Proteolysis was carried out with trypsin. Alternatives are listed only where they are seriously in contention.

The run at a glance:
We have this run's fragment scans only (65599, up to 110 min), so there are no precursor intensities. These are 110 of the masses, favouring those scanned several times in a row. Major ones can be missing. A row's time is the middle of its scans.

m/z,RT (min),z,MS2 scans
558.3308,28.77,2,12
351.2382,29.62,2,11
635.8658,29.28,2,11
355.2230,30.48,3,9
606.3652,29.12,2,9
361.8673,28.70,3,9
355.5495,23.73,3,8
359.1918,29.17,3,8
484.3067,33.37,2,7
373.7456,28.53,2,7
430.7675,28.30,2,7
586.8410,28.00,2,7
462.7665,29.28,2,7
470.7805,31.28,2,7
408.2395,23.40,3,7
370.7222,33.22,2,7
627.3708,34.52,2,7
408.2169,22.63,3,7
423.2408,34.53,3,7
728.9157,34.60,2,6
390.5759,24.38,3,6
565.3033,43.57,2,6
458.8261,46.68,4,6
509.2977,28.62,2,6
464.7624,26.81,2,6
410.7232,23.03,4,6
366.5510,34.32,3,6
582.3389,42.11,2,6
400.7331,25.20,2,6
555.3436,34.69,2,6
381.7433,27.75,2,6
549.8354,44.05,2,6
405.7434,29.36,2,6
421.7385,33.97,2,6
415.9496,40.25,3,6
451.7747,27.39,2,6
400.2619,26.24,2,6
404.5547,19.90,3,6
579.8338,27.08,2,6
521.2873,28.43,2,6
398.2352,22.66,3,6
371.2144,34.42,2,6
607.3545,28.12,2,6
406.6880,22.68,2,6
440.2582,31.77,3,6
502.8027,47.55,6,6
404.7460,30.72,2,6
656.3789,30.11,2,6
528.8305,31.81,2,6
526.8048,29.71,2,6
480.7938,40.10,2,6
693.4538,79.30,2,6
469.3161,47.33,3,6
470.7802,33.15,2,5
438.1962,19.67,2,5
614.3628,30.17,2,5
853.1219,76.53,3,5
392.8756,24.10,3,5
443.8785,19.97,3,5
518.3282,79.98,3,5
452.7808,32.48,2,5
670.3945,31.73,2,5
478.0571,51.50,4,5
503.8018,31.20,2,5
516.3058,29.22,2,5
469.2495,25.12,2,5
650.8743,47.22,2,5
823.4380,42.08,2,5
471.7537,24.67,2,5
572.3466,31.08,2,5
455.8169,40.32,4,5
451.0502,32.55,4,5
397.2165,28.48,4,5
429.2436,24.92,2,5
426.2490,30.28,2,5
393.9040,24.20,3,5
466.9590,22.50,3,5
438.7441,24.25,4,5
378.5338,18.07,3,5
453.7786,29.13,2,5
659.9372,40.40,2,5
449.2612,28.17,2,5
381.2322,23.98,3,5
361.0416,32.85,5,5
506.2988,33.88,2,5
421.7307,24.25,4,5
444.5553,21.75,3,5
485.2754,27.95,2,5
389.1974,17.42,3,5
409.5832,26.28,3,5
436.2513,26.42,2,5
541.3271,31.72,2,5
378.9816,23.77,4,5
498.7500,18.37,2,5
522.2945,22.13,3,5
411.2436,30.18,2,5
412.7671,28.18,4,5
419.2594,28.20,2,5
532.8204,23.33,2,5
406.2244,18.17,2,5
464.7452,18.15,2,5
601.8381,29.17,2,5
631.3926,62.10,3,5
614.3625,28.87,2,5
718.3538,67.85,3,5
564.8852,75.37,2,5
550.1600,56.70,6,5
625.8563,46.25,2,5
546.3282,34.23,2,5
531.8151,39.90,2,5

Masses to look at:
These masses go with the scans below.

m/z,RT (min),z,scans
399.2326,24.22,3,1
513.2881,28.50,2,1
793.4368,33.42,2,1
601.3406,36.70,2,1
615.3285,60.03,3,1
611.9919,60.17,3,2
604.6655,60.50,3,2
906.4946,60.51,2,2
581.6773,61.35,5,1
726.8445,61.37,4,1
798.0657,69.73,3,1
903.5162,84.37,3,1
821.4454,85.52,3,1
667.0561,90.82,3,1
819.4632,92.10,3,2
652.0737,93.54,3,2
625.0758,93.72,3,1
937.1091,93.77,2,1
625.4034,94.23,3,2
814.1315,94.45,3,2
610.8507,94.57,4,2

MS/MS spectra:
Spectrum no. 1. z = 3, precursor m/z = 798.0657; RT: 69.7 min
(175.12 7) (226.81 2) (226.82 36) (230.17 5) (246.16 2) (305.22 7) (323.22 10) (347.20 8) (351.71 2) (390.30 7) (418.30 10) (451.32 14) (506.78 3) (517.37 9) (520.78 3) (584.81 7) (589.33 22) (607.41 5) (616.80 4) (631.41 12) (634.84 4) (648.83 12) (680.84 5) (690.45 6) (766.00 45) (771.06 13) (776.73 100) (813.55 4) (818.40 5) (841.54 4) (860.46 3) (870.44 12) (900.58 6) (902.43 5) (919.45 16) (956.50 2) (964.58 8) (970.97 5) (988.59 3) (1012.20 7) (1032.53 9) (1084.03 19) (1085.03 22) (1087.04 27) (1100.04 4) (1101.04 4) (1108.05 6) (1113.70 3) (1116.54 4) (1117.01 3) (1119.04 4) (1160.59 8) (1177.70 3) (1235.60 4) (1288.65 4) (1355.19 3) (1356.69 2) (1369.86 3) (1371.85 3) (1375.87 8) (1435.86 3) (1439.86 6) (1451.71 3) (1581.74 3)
Fragment ions: 175.12 -> y1 | 246.16 -> y2 | 347.20 -> y3 | 589.33 -> y5 | 818.40 -> y7 | 919.45 -> y8 | 1032.53 -> y9 | 1160.59 -> y10 | 1288.65 -> y11 | 1451.71 -> y12 | 970.97 -> y16(2+) | 616.80 -> b7(2+) | 680.84 -> b8(2+) | 902.43 -> b12(2+) | 1581.74 -> y13-NH3 | 1101.04 -> b16-NH3(2+) | 776.73 -> precursor-CH4SO(3+) | 305.22 -> tag ion
Match: (tmtpro)-M(ox)RGEFYQQLTNDLETAR [very high, 99%]

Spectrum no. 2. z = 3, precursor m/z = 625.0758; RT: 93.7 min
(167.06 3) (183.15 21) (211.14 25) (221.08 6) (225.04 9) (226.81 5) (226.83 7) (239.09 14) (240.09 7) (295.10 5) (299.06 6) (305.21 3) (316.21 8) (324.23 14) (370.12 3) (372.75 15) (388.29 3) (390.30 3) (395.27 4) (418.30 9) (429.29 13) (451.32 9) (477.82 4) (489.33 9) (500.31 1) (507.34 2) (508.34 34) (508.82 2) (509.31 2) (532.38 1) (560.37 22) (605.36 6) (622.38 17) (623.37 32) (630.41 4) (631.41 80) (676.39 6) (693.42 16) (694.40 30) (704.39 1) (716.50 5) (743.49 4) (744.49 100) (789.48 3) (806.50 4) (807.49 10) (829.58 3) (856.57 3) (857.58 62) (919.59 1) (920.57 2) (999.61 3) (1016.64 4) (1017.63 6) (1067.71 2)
Fragment ions: 451.32 -> y1 | 508.34 -> y2 | 622.38 -> y3 | 693.42 -> y4 | 806.50 -> y5 | 919.59 -> y6 | 1016.64 -> y7 | 508.82 -> y7(2+) | 418.30 -> b1 | 489.33 -> b2 | 560.37 -> b3 | 631.41 -> b4 | 744.49 -> b5 | 857.58 -> b6 | 1067.71 -> b8 | 605.36 -> y3-NH3 | 676.39 -> y4-NH3 | 789.48 -> y5-NH3 | 999.61 -> y7-NH3 | 500.31 -> y7-NH3(2+) | 390.30 -> a1 | 532.38 -> a3 | 716.50 -> a5 | 829.58 -> a6 | 183.15 -> int(LP-CO) | 211.14 -> int(LP) | 324.23 -> int(LLP) | 395.27 -> int(ALLP) | 509.31 -> int(PLLAN) | 305.21 -> tag ion
Match: (tmtpro)-LAAALLPLLANGK(tmtpro) [very high, 99%]

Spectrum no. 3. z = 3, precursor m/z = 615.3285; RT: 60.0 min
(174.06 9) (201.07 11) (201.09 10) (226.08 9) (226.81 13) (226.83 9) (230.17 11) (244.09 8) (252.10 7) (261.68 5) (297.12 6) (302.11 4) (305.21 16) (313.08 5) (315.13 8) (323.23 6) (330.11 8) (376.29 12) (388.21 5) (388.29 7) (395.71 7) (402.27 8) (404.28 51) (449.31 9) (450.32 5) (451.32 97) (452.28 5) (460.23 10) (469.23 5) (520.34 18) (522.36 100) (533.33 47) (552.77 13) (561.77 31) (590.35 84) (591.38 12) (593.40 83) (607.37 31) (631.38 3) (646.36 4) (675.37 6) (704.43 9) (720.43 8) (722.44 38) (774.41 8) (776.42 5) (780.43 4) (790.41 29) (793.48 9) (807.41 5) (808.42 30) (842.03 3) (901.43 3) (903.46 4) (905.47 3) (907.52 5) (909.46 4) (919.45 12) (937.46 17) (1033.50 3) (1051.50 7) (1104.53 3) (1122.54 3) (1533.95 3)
Fragment ions: 451.32 -> y1 | 522.36 -> y2 | 261.68 -> y2(2+) | 593.40 -> y3 | 722.44 -> y4 | 793.48 -> y5 | 907.52 -> y6 | 404.28 -> b1 | 533.33 -> b2 | 590.35 -> b3 | 808.42 -> b4 | 937.46 -> b5 | 1051.50 -> b6 | 1122.54 -> b7 | 704.43 -> y4-H2O | 790.41 -> b4-H2O | 919.45 -> b5-H2O | 1033.50 -> b6-H2O | 1104.53 -> b7-H2O | 376.29 -> a1 | 780.43 -> a4 | 909.46 -> a5 | 201.09 -> int(AE) | 226.08 -> int(EN-H2O) | 244.09 -> int(EN) | 297.12 -> int(ENA-H2O) | 315.13 -> int(ENA) | 305.21 -> tag ion
Match: (tmtpro)-VEGW(diox)ENAEAAK(tmtpro) [high, 90%]

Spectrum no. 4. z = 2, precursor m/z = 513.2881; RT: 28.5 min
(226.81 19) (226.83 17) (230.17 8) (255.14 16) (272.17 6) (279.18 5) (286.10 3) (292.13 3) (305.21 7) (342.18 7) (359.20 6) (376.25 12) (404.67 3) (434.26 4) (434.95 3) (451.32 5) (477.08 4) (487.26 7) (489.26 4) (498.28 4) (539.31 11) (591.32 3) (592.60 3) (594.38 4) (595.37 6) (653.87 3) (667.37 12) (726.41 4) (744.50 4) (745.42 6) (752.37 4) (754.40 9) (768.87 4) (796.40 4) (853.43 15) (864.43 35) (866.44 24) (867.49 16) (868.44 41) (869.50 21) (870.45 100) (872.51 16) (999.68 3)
Fragment ions: 272.17 -> y2 | 359.20 -> y3 | 487.26 -> y5 | 539.31 -> b2 | 667.37 -> b4 | 754.40 -> b5 | 255.14 -> y2-NH3 | 342.18 -> y3-NH3 | 726.41 -> a5 | 305.21 -> tag ion
Match: (tmtpro)-SFGASPR [high, 85%]; else something else [very low, 15%]

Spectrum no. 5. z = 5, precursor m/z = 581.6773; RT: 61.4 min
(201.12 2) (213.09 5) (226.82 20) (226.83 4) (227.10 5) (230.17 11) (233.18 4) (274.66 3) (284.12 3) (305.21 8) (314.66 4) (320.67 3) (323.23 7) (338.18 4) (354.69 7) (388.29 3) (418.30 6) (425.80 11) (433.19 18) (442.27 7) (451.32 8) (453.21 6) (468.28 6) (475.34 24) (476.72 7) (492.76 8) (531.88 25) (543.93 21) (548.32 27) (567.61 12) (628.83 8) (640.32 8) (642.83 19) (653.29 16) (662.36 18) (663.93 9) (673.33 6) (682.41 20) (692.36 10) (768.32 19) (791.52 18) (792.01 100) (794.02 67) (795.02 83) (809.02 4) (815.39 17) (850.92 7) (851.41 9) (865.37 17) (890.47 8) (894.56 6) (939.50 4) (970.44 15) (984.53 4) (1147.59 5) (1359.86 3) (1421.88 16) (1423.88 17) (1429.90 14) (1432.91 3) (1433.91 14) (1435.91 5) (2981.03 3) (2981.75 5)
Fragment ions: 453.21 -> y3 | 653.29 -> y5 | 768.32 -> y6 | 865.37 -> y7 | 433.19 -> y7(2+) | 442.27 -> b1 | 354.69 -> b3(2+) | 984.53 -> b5 | 492.76 -> b5(2+) | 1147.59 -> b6 | 642.83 -> b7(2+) | 692.36 -> b8(2+) | 815.39 -> b10(2+) | 543.93 -> b10(3+) | 850.92 -> b11(2+) | 567.61 -> b11(3+) | 284.12 -> int(DAP) | 305.21 -> tag ion | 851.41 -> b11(2+) 13C
Match: (tmtpro)-HHEYLYHVMDAPEIPDAEYDR [very high, 99%]
Probably mixed in: (tmtpro)-YGDGGTDINPLYR/3 at m/z 582.30, with 338.18 -> y2 | 548.32 -> y4 | 640.32 -> b3 | 662.36 -> y5 | 890.47 -> y7 | 970.44 -> b7

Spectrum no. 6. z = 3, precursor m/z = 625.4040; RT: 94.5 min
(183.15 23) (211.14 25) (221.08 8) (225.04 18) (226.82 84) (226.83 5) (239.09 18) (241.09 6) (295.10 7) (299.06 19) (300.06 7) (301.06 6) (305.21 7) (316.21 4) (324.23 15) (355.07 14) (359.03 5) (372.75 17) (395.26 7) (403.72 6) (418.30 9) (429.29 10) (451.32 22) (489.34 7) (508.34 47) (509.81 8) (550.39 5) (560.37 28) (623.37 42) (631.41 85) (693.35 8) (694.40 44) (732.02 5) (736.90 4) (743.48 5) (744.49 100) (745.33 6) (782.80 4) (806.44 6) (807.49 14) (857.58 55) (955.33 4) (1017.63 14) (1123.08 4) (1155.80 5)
Relative to scan 2, this peptide measures about 0.98 Da heavier. The peaks in common include that scan's b1, b2, b3, b4, b5, b6, y1 and y2. Shifted by that mass: scan 2's y3 to 623.37, y4 to 694.40, y5 to 807.49, y7 to 1017.63.
Fragment ions: 451.32 -> y1 | 508.34 -> y2 | 623.37 -> y3 | 694.40 -> y4 | 807.49 -> y5 | 1017.63 -> y7 | 418.30 -> b1 | 489.34 -> b2 | 560.37 -> b3 | 631.41 -> b4 | 744.49 -> b5 | 857.58 -> b6 | 183.15 -> int(LP-CO) | 211.14 -> int(LP) | 324.23 -> int(LLP) | 395.26 -> int(ALLP) | 305.21 -> tag ion
Match: (tmtpro)-LAAALLPLLAN(deam)GK(tmtpro) [very high, 99%]

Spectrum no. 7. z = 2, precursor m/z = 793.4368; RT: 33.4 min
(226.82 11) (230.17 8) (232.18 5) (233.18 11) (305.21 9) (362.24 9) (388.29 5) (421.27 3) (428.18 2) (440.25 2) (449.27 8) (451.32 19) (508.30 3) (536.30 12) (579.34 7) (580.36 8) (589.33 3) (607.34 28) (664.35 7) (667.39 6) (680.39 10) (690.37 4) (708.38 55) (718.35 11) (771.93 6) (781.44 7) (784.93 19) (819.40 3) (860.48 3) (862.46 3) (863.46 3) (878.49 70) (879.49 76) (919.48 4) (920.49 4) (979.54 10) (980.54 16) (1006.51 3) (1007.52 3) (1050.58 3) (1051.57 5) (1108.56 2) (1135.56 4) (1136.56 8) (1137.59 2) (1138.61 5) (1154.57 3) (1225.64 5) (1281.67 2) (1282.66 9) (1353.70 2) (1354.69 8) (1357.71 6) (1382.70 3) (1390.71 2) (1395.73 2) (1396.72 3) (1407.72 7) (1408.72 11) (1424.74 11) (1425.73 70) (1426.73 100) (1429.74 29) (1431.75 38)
Fragment ions: 451.32 -> y1 | 580.36 -> y2 | 667.39 -> y3 | 781.44 -> y5 | 878.49 -> y6 | 979.54 -> y7 | 1050.58 -> y8 | 362.24 -> b1 | 449.27 -> b2 | 536.30 -> b3 | 607.34 -> b4 | 708.38 -> b5 | 862.46 -> b7 | 919.48 -> b8 | 1006.51 -> b9 | 1135.56 -> b10 | 860.48 -> y6-H2O | 589.33 -> b4-H2O | 690.37 -> b5-H2O | 421.27 -> a2 | 508.30 -> a3 | 579.34 -> a4 | 680.39 -> a5 | 428.18 -> int(PGGSE) | 305.21 -> tag ion | 863.46 -> b7 13C | 879.49 -> y6 13C | 920.49 -> b8 13C | 1007.52 -> b9 13C
Match: (tmtpro)-GSSATPGGSEK(tmtpro) [very high, 99%]

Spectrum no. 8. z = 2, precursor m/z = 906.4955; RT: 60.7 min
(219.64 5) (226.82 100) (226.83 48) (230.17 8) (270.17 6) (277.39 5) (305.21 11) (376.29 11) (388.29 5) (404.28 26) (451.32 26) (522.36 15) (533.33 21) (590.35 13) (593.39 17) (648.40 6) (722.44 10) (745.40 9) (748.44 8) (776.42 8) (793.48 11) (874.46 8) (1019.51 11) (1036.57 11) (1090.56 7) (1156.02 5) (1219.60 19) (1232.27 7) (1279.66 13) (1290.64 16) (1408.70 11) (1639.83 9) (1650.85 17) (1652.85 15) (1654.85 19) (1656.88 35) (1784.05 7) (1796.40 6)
Relative to scan 3, this peptide measures about 31.99 Da lighter. Shared peaks include that scan's b1, b2, b3, y1, y2, y3, y4 and y5. Moved by the same mass: that scan's b4 to 776.42, b6 to 1019.51, b7 to 1090.56.
Fragment ions: 451.32 -> y1 | 522.36 -> y2 | 593.39 -> y3 | 722.44 -> y4 | 793.48 -> y5 | 1036.57 -> y7 | 1279.66 -> y9 | 1408.70 -> y10 | 404.28 -> b1 | 533.33 -> b2 | 590.35 -> b3 | 776.42 -> b4 | 1019.51 -> b6 | 1090.56 -> b7 | 1219.60 -> b8 | 1290.64 -> b9 | 376.29 -> a1 | 748.44 -> a4 | 305.21 -> tag ion
Match: (tmtpro)-VEGWENAEAAK(tmtpro) [very high, 99%]

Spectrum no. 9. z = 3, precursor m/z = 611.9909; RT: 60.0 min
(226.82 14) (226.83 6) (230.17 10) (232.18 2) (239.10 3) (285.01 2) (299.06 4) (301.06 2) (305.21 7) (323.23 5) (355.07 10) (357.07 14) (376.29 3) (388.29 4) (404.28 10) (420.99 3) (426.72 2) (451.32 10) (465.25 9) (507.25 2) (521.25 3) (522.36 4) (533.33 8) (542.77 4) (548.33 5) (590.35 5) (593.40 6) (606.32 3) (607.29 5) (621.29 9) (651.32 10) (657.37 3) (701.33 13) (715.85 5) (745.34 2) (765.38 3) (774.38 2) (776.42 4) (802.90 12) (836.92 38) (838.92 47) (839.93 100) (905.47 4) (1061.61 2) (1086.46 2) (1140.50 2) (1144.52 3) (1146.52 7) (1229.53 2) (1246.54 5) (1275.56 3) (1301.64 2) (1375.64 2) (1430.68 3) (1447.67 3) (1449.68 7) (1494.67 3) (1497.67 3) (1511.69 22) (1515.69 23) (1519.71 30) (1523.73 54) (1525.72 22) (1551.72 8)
Fragment ions: 451.32 -> y1 | 522.36 -> y2 | 593.40 -> y3 | 465.25 -> y6(2+) | 1301.64 -> y9 | 651.32 -> y9(2+) | 1430.68 -> y10 | 715.85 -> y10(2+) | 404.28 -> b1 | 533.33 -> b2 | 590.35 -> b3 | 776.42 -> b4 | 905.47 -> b5 | 376.29 -> a1 | 606.32 -> precursor-NH3(3+) | 305.21 -> tag ion
Match: (tmtpro)-VEGWENAEAAK(tmtpro) with a sodium ion in place of a proton (+21.982 Da) (unlocalised) [low, 40%]; else something else [low, 60%]

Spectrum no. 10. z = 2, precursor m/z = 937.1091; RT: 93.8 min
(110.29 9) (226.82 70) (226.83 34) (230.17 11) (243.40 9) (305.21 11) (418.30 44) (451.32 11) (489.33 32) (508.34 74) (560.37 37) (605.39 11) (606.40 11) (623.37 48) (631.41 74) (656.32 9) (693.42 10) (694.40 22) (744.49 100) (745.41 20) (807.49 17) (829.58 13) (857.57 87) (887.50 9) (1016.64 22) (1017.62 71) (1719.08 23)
Same neutral mass as scan 2, in a different charge state and at about the same time. Shared peaks include scan 2's b3, b4, b5, b6, y1, y2, y4 and y7.
Fragment ions: 451.32 -> y1 | 508.34 -> y2 | 693.42 -> y4 | 1016.64 -> y7 | 418.30 -> b1 | 489.33 -> b2 | 560.37 -> b3 | 631.41 -> b4 | 744.49 -> b5 | 857.57 -> b6 | 829.58 -> a6 | 305.21 -> tag ion
Match: (tmtpro)-LAAALLPLLANGK(tmtpro) [very high, 99%]

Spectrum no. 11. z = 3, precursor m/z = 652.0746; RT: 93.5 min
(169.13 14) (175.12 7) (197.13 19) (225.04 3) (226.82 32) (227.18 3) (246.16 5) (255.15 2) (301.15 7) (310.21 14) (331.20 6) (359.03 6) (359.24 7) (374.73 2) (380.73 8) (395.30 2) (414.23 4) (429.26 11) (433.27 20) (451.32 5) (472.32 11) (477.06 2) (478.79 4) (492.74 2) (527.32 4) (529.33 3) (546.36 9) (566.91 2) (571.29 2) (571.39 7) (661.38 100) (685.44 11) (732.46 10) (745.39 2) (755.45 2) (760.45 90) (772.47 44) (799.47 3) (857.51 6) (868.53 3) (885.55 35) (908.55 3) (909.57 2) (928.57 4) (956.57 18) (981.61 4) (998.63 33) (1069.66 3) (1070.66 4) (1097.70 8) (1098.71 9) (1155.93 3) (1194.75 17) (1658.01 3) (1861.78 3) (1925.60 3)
Fragment ions: 175.12 -> y1 | 246.16 -> y2 | 359.24 -> y3 | 472.32 -> y4 | 571.39 -> y5 | 685.44 -> y6 | 772.47 -> y7 | 885.55 -> y8 | 998.63 -> y9 | 1097.70 -> y10 | 1194.75 -> y11 | 433.27 -> b1 | 546.36 -> b2 | 661.38 -> b3 | 760.45 -> b4 | 857.51 -> b5 | 956.57 -> b6 | 1069.66 -> b7 | 868.53 -> y8-NH3 | 981.61 -> y9-NH3 | 529.33 -> b2-NH3 | 732.46 -> a4 | 928.57 -> a6 | 169.13 -> int(VP-CO) | 197.13 -> int(VP) | 227.18 -> int(LL) | 301.15 -> int(SNV) | 310.21 -> int(PVL) | 414.23 -> int(LSNV) | 1098.71 -> y10 13C
Match: (tmtpro)-QLDVPVLLSNVLIAR [very high, 99%]

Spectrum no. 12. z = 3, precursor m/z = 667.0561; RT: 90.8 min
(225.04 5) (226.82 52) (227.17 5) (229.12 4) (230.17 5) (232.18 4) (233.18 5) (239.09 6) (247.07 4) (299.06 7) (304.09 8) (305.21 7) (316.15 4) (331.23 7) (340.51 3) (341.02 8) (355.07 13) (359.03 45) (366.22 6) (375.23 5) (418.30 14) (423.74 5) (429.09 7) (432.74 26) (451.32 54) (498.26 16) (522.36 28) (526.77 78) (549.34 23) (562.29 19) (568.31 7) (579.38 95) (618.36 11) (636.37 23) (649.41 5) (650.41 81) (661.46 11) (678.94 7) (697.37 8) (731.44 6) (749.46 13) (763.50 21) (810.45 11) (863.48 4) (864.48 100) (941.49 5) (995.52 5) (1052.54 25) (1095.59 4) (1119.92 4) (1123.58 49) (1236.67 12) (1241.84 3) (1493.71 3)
Fragment ions: 451.32 -> y1 | 522.36 -> y2 | 579.38 -> y3 | 650.41 -> y4 | 763.50 -> y5 | 418.30 -> b1 | 549.34 -> b2 | 636.37 -> b3 | 749.46 -> b4 | 864.48 -> b5 | 995.52 -> b6 | 1052.54 -> b7 | 1123.58 -> b8 | 1236.67 -> b9 | 618.36 -> b3-H2O | 731.44 -> b4-H2O | 227.17 -> int(LI) | 229.12 -> int(LD) | 247.07 -> int(DM) | 304.09 -> int(DMG) | 316.15 -> int(SLD) | 305.21 -> tag ion
Match: (tmtpro)-LMSLDMGALIAGAK(tmtpro) [very high, 99%]

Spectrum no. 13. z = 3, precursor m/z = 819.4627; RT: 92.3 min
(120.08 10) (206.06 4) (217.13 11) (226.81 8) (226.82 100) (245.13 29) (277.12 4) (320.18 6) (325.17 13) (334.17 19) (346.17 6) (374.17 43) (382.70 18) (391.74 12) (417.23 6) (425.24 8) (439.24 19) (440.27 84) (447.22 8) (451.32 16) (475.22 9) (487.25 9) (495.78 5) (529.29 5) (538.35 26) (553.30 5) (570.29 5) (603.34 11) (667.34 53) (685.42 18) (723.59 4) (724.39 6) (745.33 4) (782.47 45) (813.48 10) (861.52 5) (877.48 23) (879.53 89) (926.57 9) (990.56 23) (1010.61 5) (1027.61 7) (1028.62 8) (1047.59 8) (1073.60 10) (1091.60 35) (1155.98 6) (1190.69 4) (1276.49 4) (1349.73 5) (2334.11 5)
Fragment ions: 451.32 -> y1 | 538.35 -> y2 | 685.42 -> y3 | 782.47 -> y4 | 391.74 -> y4(2+) | 879.53 -> y5 | 440.27 -> y5(2+) | 553.30 -> b2 | 667.34 -> b3 | 877.48 -> b5 | 990.56 -> b6 | 1091.60 -> b7 | 861.52 -> y5-H2O | 603.34 -> b3-CH4SO | 813.48 -> b5-CH4SO | 926.57 -> b6-CH4SO | 1027.61 -> b7-CH4SO | 1073.60 -> b7-H2O | 217.13 -> int(PF-CO) | 245.13 -> int(PF) | 277.12 -> int(FE) | 346.17 -> int(TPF) | 374.17 -> int(PFE) | 475.22 -> int(TPFE) | 487.25 -> int(PFEL) | 120.08 -> imm(F) | 1028.62 -> b7-CH4SO 13C
Match: (tmtpro)-M(ox)TNPLLTPFELPPFSK(tmtpro) [very high, 99%]

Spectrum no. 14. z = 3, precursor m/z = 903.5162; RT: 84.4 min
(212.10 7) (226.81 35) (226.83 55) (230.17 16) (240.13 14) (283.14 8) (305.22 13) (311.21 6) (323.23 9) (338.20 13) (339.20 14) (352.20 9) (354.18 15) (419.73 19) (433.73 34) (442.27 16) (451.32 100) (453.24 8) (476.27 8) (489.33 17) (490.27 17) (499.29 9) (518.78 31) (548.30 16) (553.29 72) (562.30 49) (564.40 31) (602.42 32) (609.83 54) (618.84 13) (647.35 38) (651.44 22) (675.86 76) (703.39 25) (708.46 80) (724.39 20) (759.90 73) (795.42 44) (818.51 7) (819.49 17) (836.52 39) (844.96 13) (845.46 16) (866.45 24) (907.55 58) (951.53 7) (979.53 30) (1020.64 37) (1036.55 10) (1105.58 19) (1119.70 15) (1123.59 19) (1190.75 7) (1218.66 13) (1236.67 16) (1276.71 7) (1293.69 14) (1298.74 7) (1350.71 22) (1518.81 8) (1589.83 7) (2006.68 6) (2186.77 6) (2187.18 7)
Fragment ions: 451.32 -> y1 | 564.40 -> y2 | 651.44 -> y3 | 708.46 -> y4 | 836.52 -> y5 | 907.55 -> y6 | 1020.64 -> y7 | 1119.70 -> y8 | 1190.75 -> y9 | 442.27 -> b1 | 499.29 -> b2 | 703.39 -> b4 | 352.20 -> b4(2+) | 866.45 -> b5 | 433.73 -> b5(2+) | 979.53 -> b6 | 490.27 -> b6(2+) | 1036.55 -> b7 | 518.78 -> b7(2+) | 1123.59 -> b8 | 562.30 -> b8(2+) | 1236.67 -> b9 | 618.84 -> b9(2+) | 1293.69 -> b10 | 647.35 -> b10(2+) | 1350.71 -> b11 | 675.86 -> b11(2+) | 724.39 -> b12(2+) | 1518.81 -> b13 | 759.90 -> b13(2+) | 1589.83 -> b14 | 795.42 -> b14(2+) | 844.96 -> b15(2+) | 818.51 -> y5-H2O | 819.49 -> y5-NH3 | 1105.58 -> b8-H2O | 553.29 -> b8-H2O(2+) | 1218.66 -> b9-H2O | 609.83 -> b9-H2O(2+) | 212.10 -> int(GGP) | 240.13 -> int(PAA) | 283.14 -> int(GGPA) | 339.20 -> int(PAAV) | 305.22 -> tag ion | 845.46 -> b15(2+) 13C
Match: (tmtpro)-HGGFYLGSIGGPAAVLAQGSIK(tmtpro) [very high, 99%]

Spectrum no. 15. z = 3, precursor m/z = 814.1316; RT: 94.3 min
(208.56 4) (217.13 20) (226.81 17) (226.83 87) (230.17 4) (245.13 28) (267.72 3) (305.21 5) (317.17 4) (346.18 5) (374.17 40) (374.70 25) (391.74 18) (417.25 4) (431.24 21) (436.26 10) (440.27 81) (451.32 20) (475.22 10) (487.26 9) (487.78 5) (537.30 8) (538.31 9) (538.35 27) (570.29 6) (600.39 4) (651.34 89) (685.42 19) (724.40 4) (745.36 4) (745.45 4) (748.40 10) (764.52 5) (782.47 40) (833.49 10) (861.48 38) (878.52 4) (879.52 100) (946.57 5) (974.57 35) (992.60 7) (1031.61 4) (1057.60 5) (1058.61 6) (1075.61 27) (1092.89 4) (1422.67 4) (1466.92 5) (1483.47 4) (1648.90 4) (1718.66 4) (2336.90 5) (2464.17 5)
Compared with scan 13, the neutral mass is about 15.99 Da lighter. Shared peaks include scan 13's y1, y2, y3, y4, y4(2+), y5 and y5(2+). Shifted by that mass: scan 13's b2 to 537.30, b3 to 651.34, b5 to 861.48, b6 to 974.57, b7 to 1075.61.
Fragment ions: 451.32 -> y1 | 538.35 -> y2 | 685.42 -> y3 | 782.47 -> y4 | 391.74 -> y4(2+) | 879.52 -> y5 | 440.27 -> y5(2+) | 992.60 -> y6 | 436.26 -> b1 | 537.30 -> b2 | 651.34 -> b3 | 748.40 -> b4 | 861.48 -> b5 | 974.57 -> b6 | 1075.61 -> b7 | 1057.60 -> b7-H2O | 833.49 -> a5 | 946.57 -> a6 | 217.13 -> int(PF-CO) | 245.13 -> int(PF) | 346.18 -> int(TPF) | 374.17 -> int(PFE) | 475.22 -> int(TPFE) | 487.26 -> int(PFEL) | 305.21 -> tag ion | 1058.61 -> b7-H2O 13C
Match: (tmtpro)-MTNPLLTPFELPPFSK(tmtpro) [very high, 99%]

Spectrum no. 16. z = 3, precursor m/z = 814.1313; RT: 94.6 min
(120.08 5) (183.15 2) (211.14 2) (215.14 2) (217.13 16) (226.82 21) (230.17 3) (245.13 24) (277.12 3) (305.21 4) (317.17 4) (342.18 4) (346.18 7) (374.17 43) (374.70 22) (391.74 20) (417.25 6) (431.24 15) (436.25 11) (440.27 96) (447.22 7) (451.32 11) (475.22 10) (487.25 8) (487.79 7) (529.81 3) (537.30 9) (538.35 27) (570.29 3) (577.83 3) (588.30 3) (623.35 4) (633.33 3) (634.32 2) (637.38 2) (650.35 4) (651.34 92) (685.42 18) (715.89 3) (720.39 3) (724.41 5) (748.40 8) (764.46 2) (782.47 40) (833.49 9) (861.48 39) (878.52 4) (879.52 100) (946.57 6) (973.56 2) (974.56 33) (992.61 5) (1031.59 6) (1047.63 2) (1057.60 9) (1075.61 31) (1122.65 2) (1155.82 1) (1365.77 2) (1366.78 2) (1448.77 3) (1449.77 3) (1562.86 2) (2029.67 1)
Same precursor as scan 15 and at about the same time. The peaks in common include that scan's y1, y2, y3, y4, y4(2+), y5, y5(2+) and y6.
Fragment ions: 451.32 -> y1 | 538.35 -> y2 | 685.42 -> y3 | 782.47 -> y4 | 391.74 -> y4(2+) | 879.52 -> y5 | 440.27 -> y5(2+) | 992.61 -> y6 | 1365.77 -> y9 | 436.25 -> b1 | 537.30 -> b2 | 651.34 -> b3 | 748.40 -> b4 | 861.48 -> b5 | 974.56 -> b6 | 1075.61 -> b7 | 1448.77 -> b10 | 764.46 -> y4-H2O | 1562.86 -> y11-NH3 | 633.33 -> b3-H2O | 634.32 -> b3-NH3 | 1057.60 -> b7-H2O | 623.35 -> a3 | 833.49 -> a5 | 946.57 -> a6 | 183.15 -> int(PL-CO) | 211.14 -> int(PL) | 215.14 -> int(LT) | 217.13 -> int(PF-CO) | 245.13 -> int(PF) | 277.12 -> int(FE) | 342.18 -> int(PPF) | 346.18 -> int(TPF) | 374.17 -> int(PFE) | 475.22 -> int(TPFE) | 487.25 -> int(PFEL) | 120.08 -> imm(F) | 305.21 -> tag ion | 1366.78 -> y9 13C | 1449.77 -> b10 13C
Match: (tmtpro)-MTNPLLTPFELPPFSK(tmtpro) [very high, 99%]

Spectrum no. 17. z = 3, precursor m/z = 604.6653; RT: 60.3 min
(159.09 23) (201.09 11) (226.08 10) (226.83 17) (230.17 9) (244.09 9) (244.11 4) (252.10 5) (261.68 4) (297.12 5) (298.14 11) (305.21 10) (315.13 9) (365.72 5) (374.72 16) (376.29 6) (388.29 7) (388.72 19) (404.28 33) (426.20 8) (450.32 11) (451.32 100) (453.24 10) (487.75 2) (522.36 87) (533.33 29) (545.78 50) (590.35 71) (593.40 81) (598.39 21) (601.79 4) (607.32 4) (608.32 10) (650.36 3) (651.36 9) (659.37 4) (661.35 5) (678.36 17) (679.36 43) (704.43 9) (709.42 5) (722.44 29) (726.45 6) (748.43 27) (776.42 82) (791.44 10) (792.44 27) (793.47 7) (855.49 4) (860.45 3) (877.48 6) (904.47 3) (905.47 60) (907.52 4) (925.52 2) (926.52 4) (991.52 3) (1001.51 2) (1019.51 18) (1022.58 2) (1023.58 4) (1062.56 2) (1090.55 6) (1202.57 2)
Same neutral mass as scan 8, in a different charge state and at about the same time. The peaks in common include that scan's b4, b6, b7, y1, y2, y3, y4 and y5.
Fragment ions: 451.32 -> y1 | 522.36 -> y2 | 261.68 -> y2(2+) | 593.40 -> y3 | 722.44 -> y4 | 793.47 -> y5 | 907.52 -> y6 | 404.28 -> b1 | 533.33 -> b2 | 590.35 -> b3 | 776.42 -> b4 | 905.47 -> b5 | 1019.51 -> b6 | 1090.55 -> b7 | 704.43 -> y4-H2O | 1001.51 -> b6-H2O | 1202.57 -> b8-NH3 | 376.29 -> a1 | 748.43 -> a4 | 877.48 -> a5 | 991.52 -> a6 | 1062.56 -> a7 | 201.09 -> int(AE) | 226.08 -> int(EN-H2O) | 244.09 -> int(EN) | 244.11 -> int(GW) | 297.12 -> int(ENA-H2O) | 315.13 -> int(ENA) | 159.09 -> imm(W) | 305.21 -> tag ion
Match: (tmtpro)-VEGWENAEAAK(tmtpro) [very high, 99%]

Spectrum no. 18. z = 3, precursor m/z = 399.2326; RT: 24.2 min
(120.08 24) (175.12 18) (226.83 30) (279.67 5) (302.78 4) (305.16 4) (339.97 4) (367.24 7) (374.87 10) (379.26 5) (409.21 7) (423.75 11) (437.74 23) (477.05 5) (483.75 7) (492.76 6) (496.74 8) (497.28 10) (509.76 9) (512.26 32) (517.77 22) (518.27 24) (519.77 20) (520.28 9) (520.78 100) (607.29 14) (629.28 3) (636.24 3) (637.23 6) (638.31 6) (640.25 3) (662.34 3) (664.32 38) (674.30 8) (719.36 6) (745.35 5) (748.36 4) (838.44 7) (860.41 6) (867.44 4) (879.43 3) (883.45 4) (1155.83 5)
Fragment ions: no ion series assigned
Match: no confident match

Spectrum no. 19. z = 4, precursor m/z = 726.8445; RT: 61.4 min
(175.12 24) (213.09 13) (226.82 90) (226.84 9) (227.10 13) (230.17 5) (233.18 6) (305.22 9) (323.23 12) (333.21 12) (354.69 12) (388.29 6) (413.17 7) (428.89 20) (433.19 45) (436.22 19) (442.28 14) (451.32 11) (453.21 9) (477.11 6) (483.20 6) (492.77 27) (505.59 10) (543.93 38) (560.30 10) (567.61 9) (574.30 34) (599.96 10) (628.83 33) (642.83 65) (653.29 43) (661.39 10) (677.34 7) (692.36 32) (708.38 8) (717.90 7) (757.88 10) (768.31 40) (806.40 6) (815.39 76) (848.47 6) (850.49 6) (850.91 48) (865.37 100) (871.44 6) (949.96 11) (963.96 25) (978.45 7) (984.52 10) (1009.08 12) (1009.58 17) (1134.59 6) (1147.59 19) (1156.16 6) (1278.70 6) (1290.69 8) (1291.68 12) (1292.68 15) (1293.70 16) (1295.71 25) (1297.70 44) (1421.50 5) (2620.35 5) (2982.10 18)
Same neutral mass as scan 5, at another charge and at about the same time. Shared peaks include that scan's b10(3+), b11(2+), b11(3+), y3, y5, y6, y7 and y7(2+).
Fragment ions: 175.12 -> y1 | 453.21 -> y3 | 653.29 -> y5 | 768.31 -> y6 | 865.37 -> y7 | 433.19 -> y7(2+) | 978.45 -> y8 | 442.28 -> b1 | 708.38 -> b3 | 354.69 -> b3(2+) | 871.44 -> b4 | 436.22 -> b4(2+) | 984.52 -> b5 | 492.77 -> b5(2+) | 1147.59 -> b6 | 574.30 -> b6(2+) | 642.83 -> b7(2+) | 428.89 -> b7(3+) | 692.36 -> b8(2+) | 757.88 -> b9(2+) | 505.59 -> b9(3+) | 815.39 -> b10(2+) | 543.93 -> b10(3+) | 850.91 -> b11(2+) | 567.61 -> b11(3+) | 599.96 -> b12(3+) | 963.96 -> b13(2+) | 806.40 -> b10-H2O(2+) | 213.09 -> int(PD) | 227.10 -> int(PE) | 413.17 -> int(DAPE) | 483.20 -> int(HVMD) | 305.22 -> tag ion
Match: (tmtpro)-HHEYLYHVMDAPEIPDAEYDR [very high, 99%]

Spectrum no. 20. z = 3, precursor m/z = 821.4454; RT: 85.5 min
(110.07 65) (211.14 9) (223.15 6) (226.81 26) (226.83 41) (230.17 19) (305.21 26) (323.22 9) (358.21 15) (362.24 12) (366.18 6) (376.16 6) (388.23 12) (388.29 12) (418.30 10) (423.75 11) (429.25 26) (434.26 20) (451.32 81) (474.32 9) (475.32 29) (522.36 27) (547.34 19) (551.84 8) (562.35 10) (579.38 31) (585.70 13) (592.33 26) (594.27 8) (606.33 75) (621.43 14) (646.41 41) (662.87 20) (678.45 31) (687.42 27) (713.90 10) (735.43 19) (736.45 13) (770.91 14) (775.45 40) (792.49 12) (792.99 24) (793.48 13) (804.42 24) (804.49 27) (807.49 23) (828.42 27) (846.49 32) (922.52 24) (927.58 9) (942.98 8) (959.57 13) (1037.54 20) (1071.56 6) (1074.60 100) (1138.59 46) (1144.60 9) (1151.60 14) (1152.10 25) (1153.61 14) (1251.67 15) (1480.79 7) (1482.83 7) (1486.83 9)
Fragment ions: 451.32 -> y1 | 579.38 -> y2 | 678.45 -> y3 | 807.49 -> y4 | 922.52 -> y5 | 1037.54 -> y6 | 1138.59 -> y7 | 1251.67 -> y8 | 434.26 -> b1 | 547.34 -> b2 | 646.41 -> b3 | 775.45 -> b4 | 846.49 -> b5 | 959.57 -> b6 | 1074.60 -> b7 | 606.33 -> b8(2+) | 662.87 -> b9(2+) | 770.91 -> b11(2+) | 828.42 -> b12(2+) | 562.35 -> y2-NH3 | 366.18 -> int(LDH) | 110.07 -> imm(H) | 305.21 -> tag ion
Match: (tmtpro)-ELVEALDHLTDDEVQK(tmtpro) [very high, 99%]

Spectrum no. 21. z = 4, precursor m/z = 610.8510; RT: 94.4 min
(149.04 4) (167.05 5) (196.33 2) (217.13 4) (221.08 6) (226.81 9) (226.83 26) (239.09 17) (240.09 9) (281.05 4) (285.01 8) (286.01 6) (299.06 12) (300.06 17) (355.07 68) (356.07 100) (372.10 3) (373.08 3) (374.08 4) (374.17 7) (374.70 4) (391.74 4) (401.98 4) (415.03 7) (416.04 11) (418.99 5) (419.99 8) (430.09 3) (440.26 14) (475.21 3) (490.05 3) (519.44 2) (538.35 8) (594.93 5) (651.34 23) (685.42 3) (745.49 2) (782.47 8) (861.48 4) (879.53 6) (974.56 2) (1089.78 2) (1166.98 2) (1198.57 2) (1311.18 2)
Same neutral mass as scan 15, in a different charge state and at about the same time. Recurring here: scan 15's b5, b6, y2, y3, y4, y4(2+), y5 and y5(2+).
Fragment ions: 538.35 -> y2 | 685.42 -> y3 | 782.47 -> y4 | 391.74 -> y4(2+) | 879.53 -> y5 | 440.26 -> y5(2+) | 651.34 -> b3 | 861.48 -> b5 | 974.56 -> b6
Match: (tmtpro)-MTNPLLTPFELPPFSK(tmtpro) [high, 90%]

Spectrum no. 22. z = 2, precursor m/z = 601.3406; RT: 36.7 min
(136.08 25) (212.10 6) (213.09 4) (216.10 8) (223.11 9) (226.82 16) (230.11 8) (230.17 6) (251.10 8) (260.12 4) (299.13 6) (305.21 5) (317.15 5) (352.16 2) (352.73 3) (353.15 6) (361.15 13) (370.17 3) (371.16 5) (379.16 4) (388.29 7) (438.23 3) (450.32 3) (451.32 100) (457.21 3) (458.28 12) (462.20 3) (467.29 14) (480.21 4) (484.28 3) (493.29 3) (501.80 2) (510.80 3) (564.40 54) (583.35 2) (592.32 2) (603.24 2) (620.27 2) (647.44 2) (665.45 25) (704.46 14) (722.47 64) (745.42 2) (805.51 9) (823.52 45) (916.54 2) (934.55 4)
Fragment ions: 451.32 -> y1 | 564.40 -> y2 | 665.45 -> y3 | 722.47 -> y4 | 823.52 -> y5 | 251.10 -> b2 | 379.16 -> b3 | 480.21 -> b4 | 647.44 -> y3-H2O | 704.46 -> y4-H2O | 352.73 -> y4-H2O(2+) | 805.51 -> y5-H2O | 934.55 -> y6-NH3 | 467.29 -> y6-H2O(2+) | 510.80 -> y7-H2O(2+) | 361.15 -> b3-H2O | 462.20 -> b4-H2O | 620.27 -> b6-H2O | 223.11 -> a2 | 212.10 -> int(QT-H2O) | 216.10 -> int(SQ) | 230.11 -> int(QT) | 260.12 -> int(TGT) | 299.13 -> int(SQT-H2O) | 317.15 -> int(SQT) | 136.08 -> imm(Y) | 305.21 -> tag ion
Match: YSQTGTLK(tmtpro) [very high, 99%]

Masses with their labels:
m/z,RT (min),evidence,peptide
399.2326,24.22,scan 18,not assigned
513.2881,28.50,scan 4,(tmtpro)-SFGASPR
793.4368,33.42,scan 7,(tmtpro)-GSSATPGGSEK(tmtpro)
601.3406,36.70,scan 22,YSQTGTLK(tmtpro)
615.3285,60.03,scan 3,(tmtpro)-VEGW(diox)ENAEAAK(tmtpro)
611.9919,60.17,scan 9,"(tmtpro)-VEGWENAEAAK(tmtpro) and a sodium ion in place of a proton (+21.982 Da), position not fixed by the fragments (only a guess)"
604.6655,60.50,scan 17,(tmtpro)-VEGWENAEAAK(tmtpro)
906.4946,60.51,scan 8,(tmtpro)-VEGWENAEAAK(tmtpro)
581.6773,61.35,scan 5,(tmtpro)-HHEYLYHVMDAPEIPDAEYDR
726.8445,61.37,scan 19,(tmtpro)-HHEYLYHVMDAPEIPDAEYDR
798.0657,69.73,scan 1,(tmtpro)-M(ox)RGEFYQQLTNDLETAR
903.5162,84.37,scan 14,(tmtpro)-HGGFYLGSIGGPAAVLAQGSIK(tmtpro)
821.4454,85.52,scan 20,(tmtpro)-ELVEALDHLTDDEVQK(tmtpro)
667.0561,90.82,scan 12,(tmtpro)-LMSLDMGALIAGAK(tmtpro)
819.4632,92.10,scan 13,(tmtpro)-M(ox)TNPLLTPFELPPFSK(tmtpro)
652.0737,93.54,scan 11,(tmtpro)-QLDVPVLLSNVLIAR
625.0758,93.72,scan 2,(tmtpro)-LAAALLPLLANGK(tmtpro)
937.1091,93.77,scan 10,(tmtpro)-LAAALLPLLANGK(tmtpro)
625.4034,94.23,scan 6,(tmtpro)-LAAALLPLLAN(deam)GK(tmtpro)
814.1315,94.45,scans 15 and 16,(tmtpro)-MTNPLLTPFELPPFSK(tmtpro)
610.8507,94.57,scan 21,(tmtpro)-MTNPLLTPFELPPFSK(tmtpro)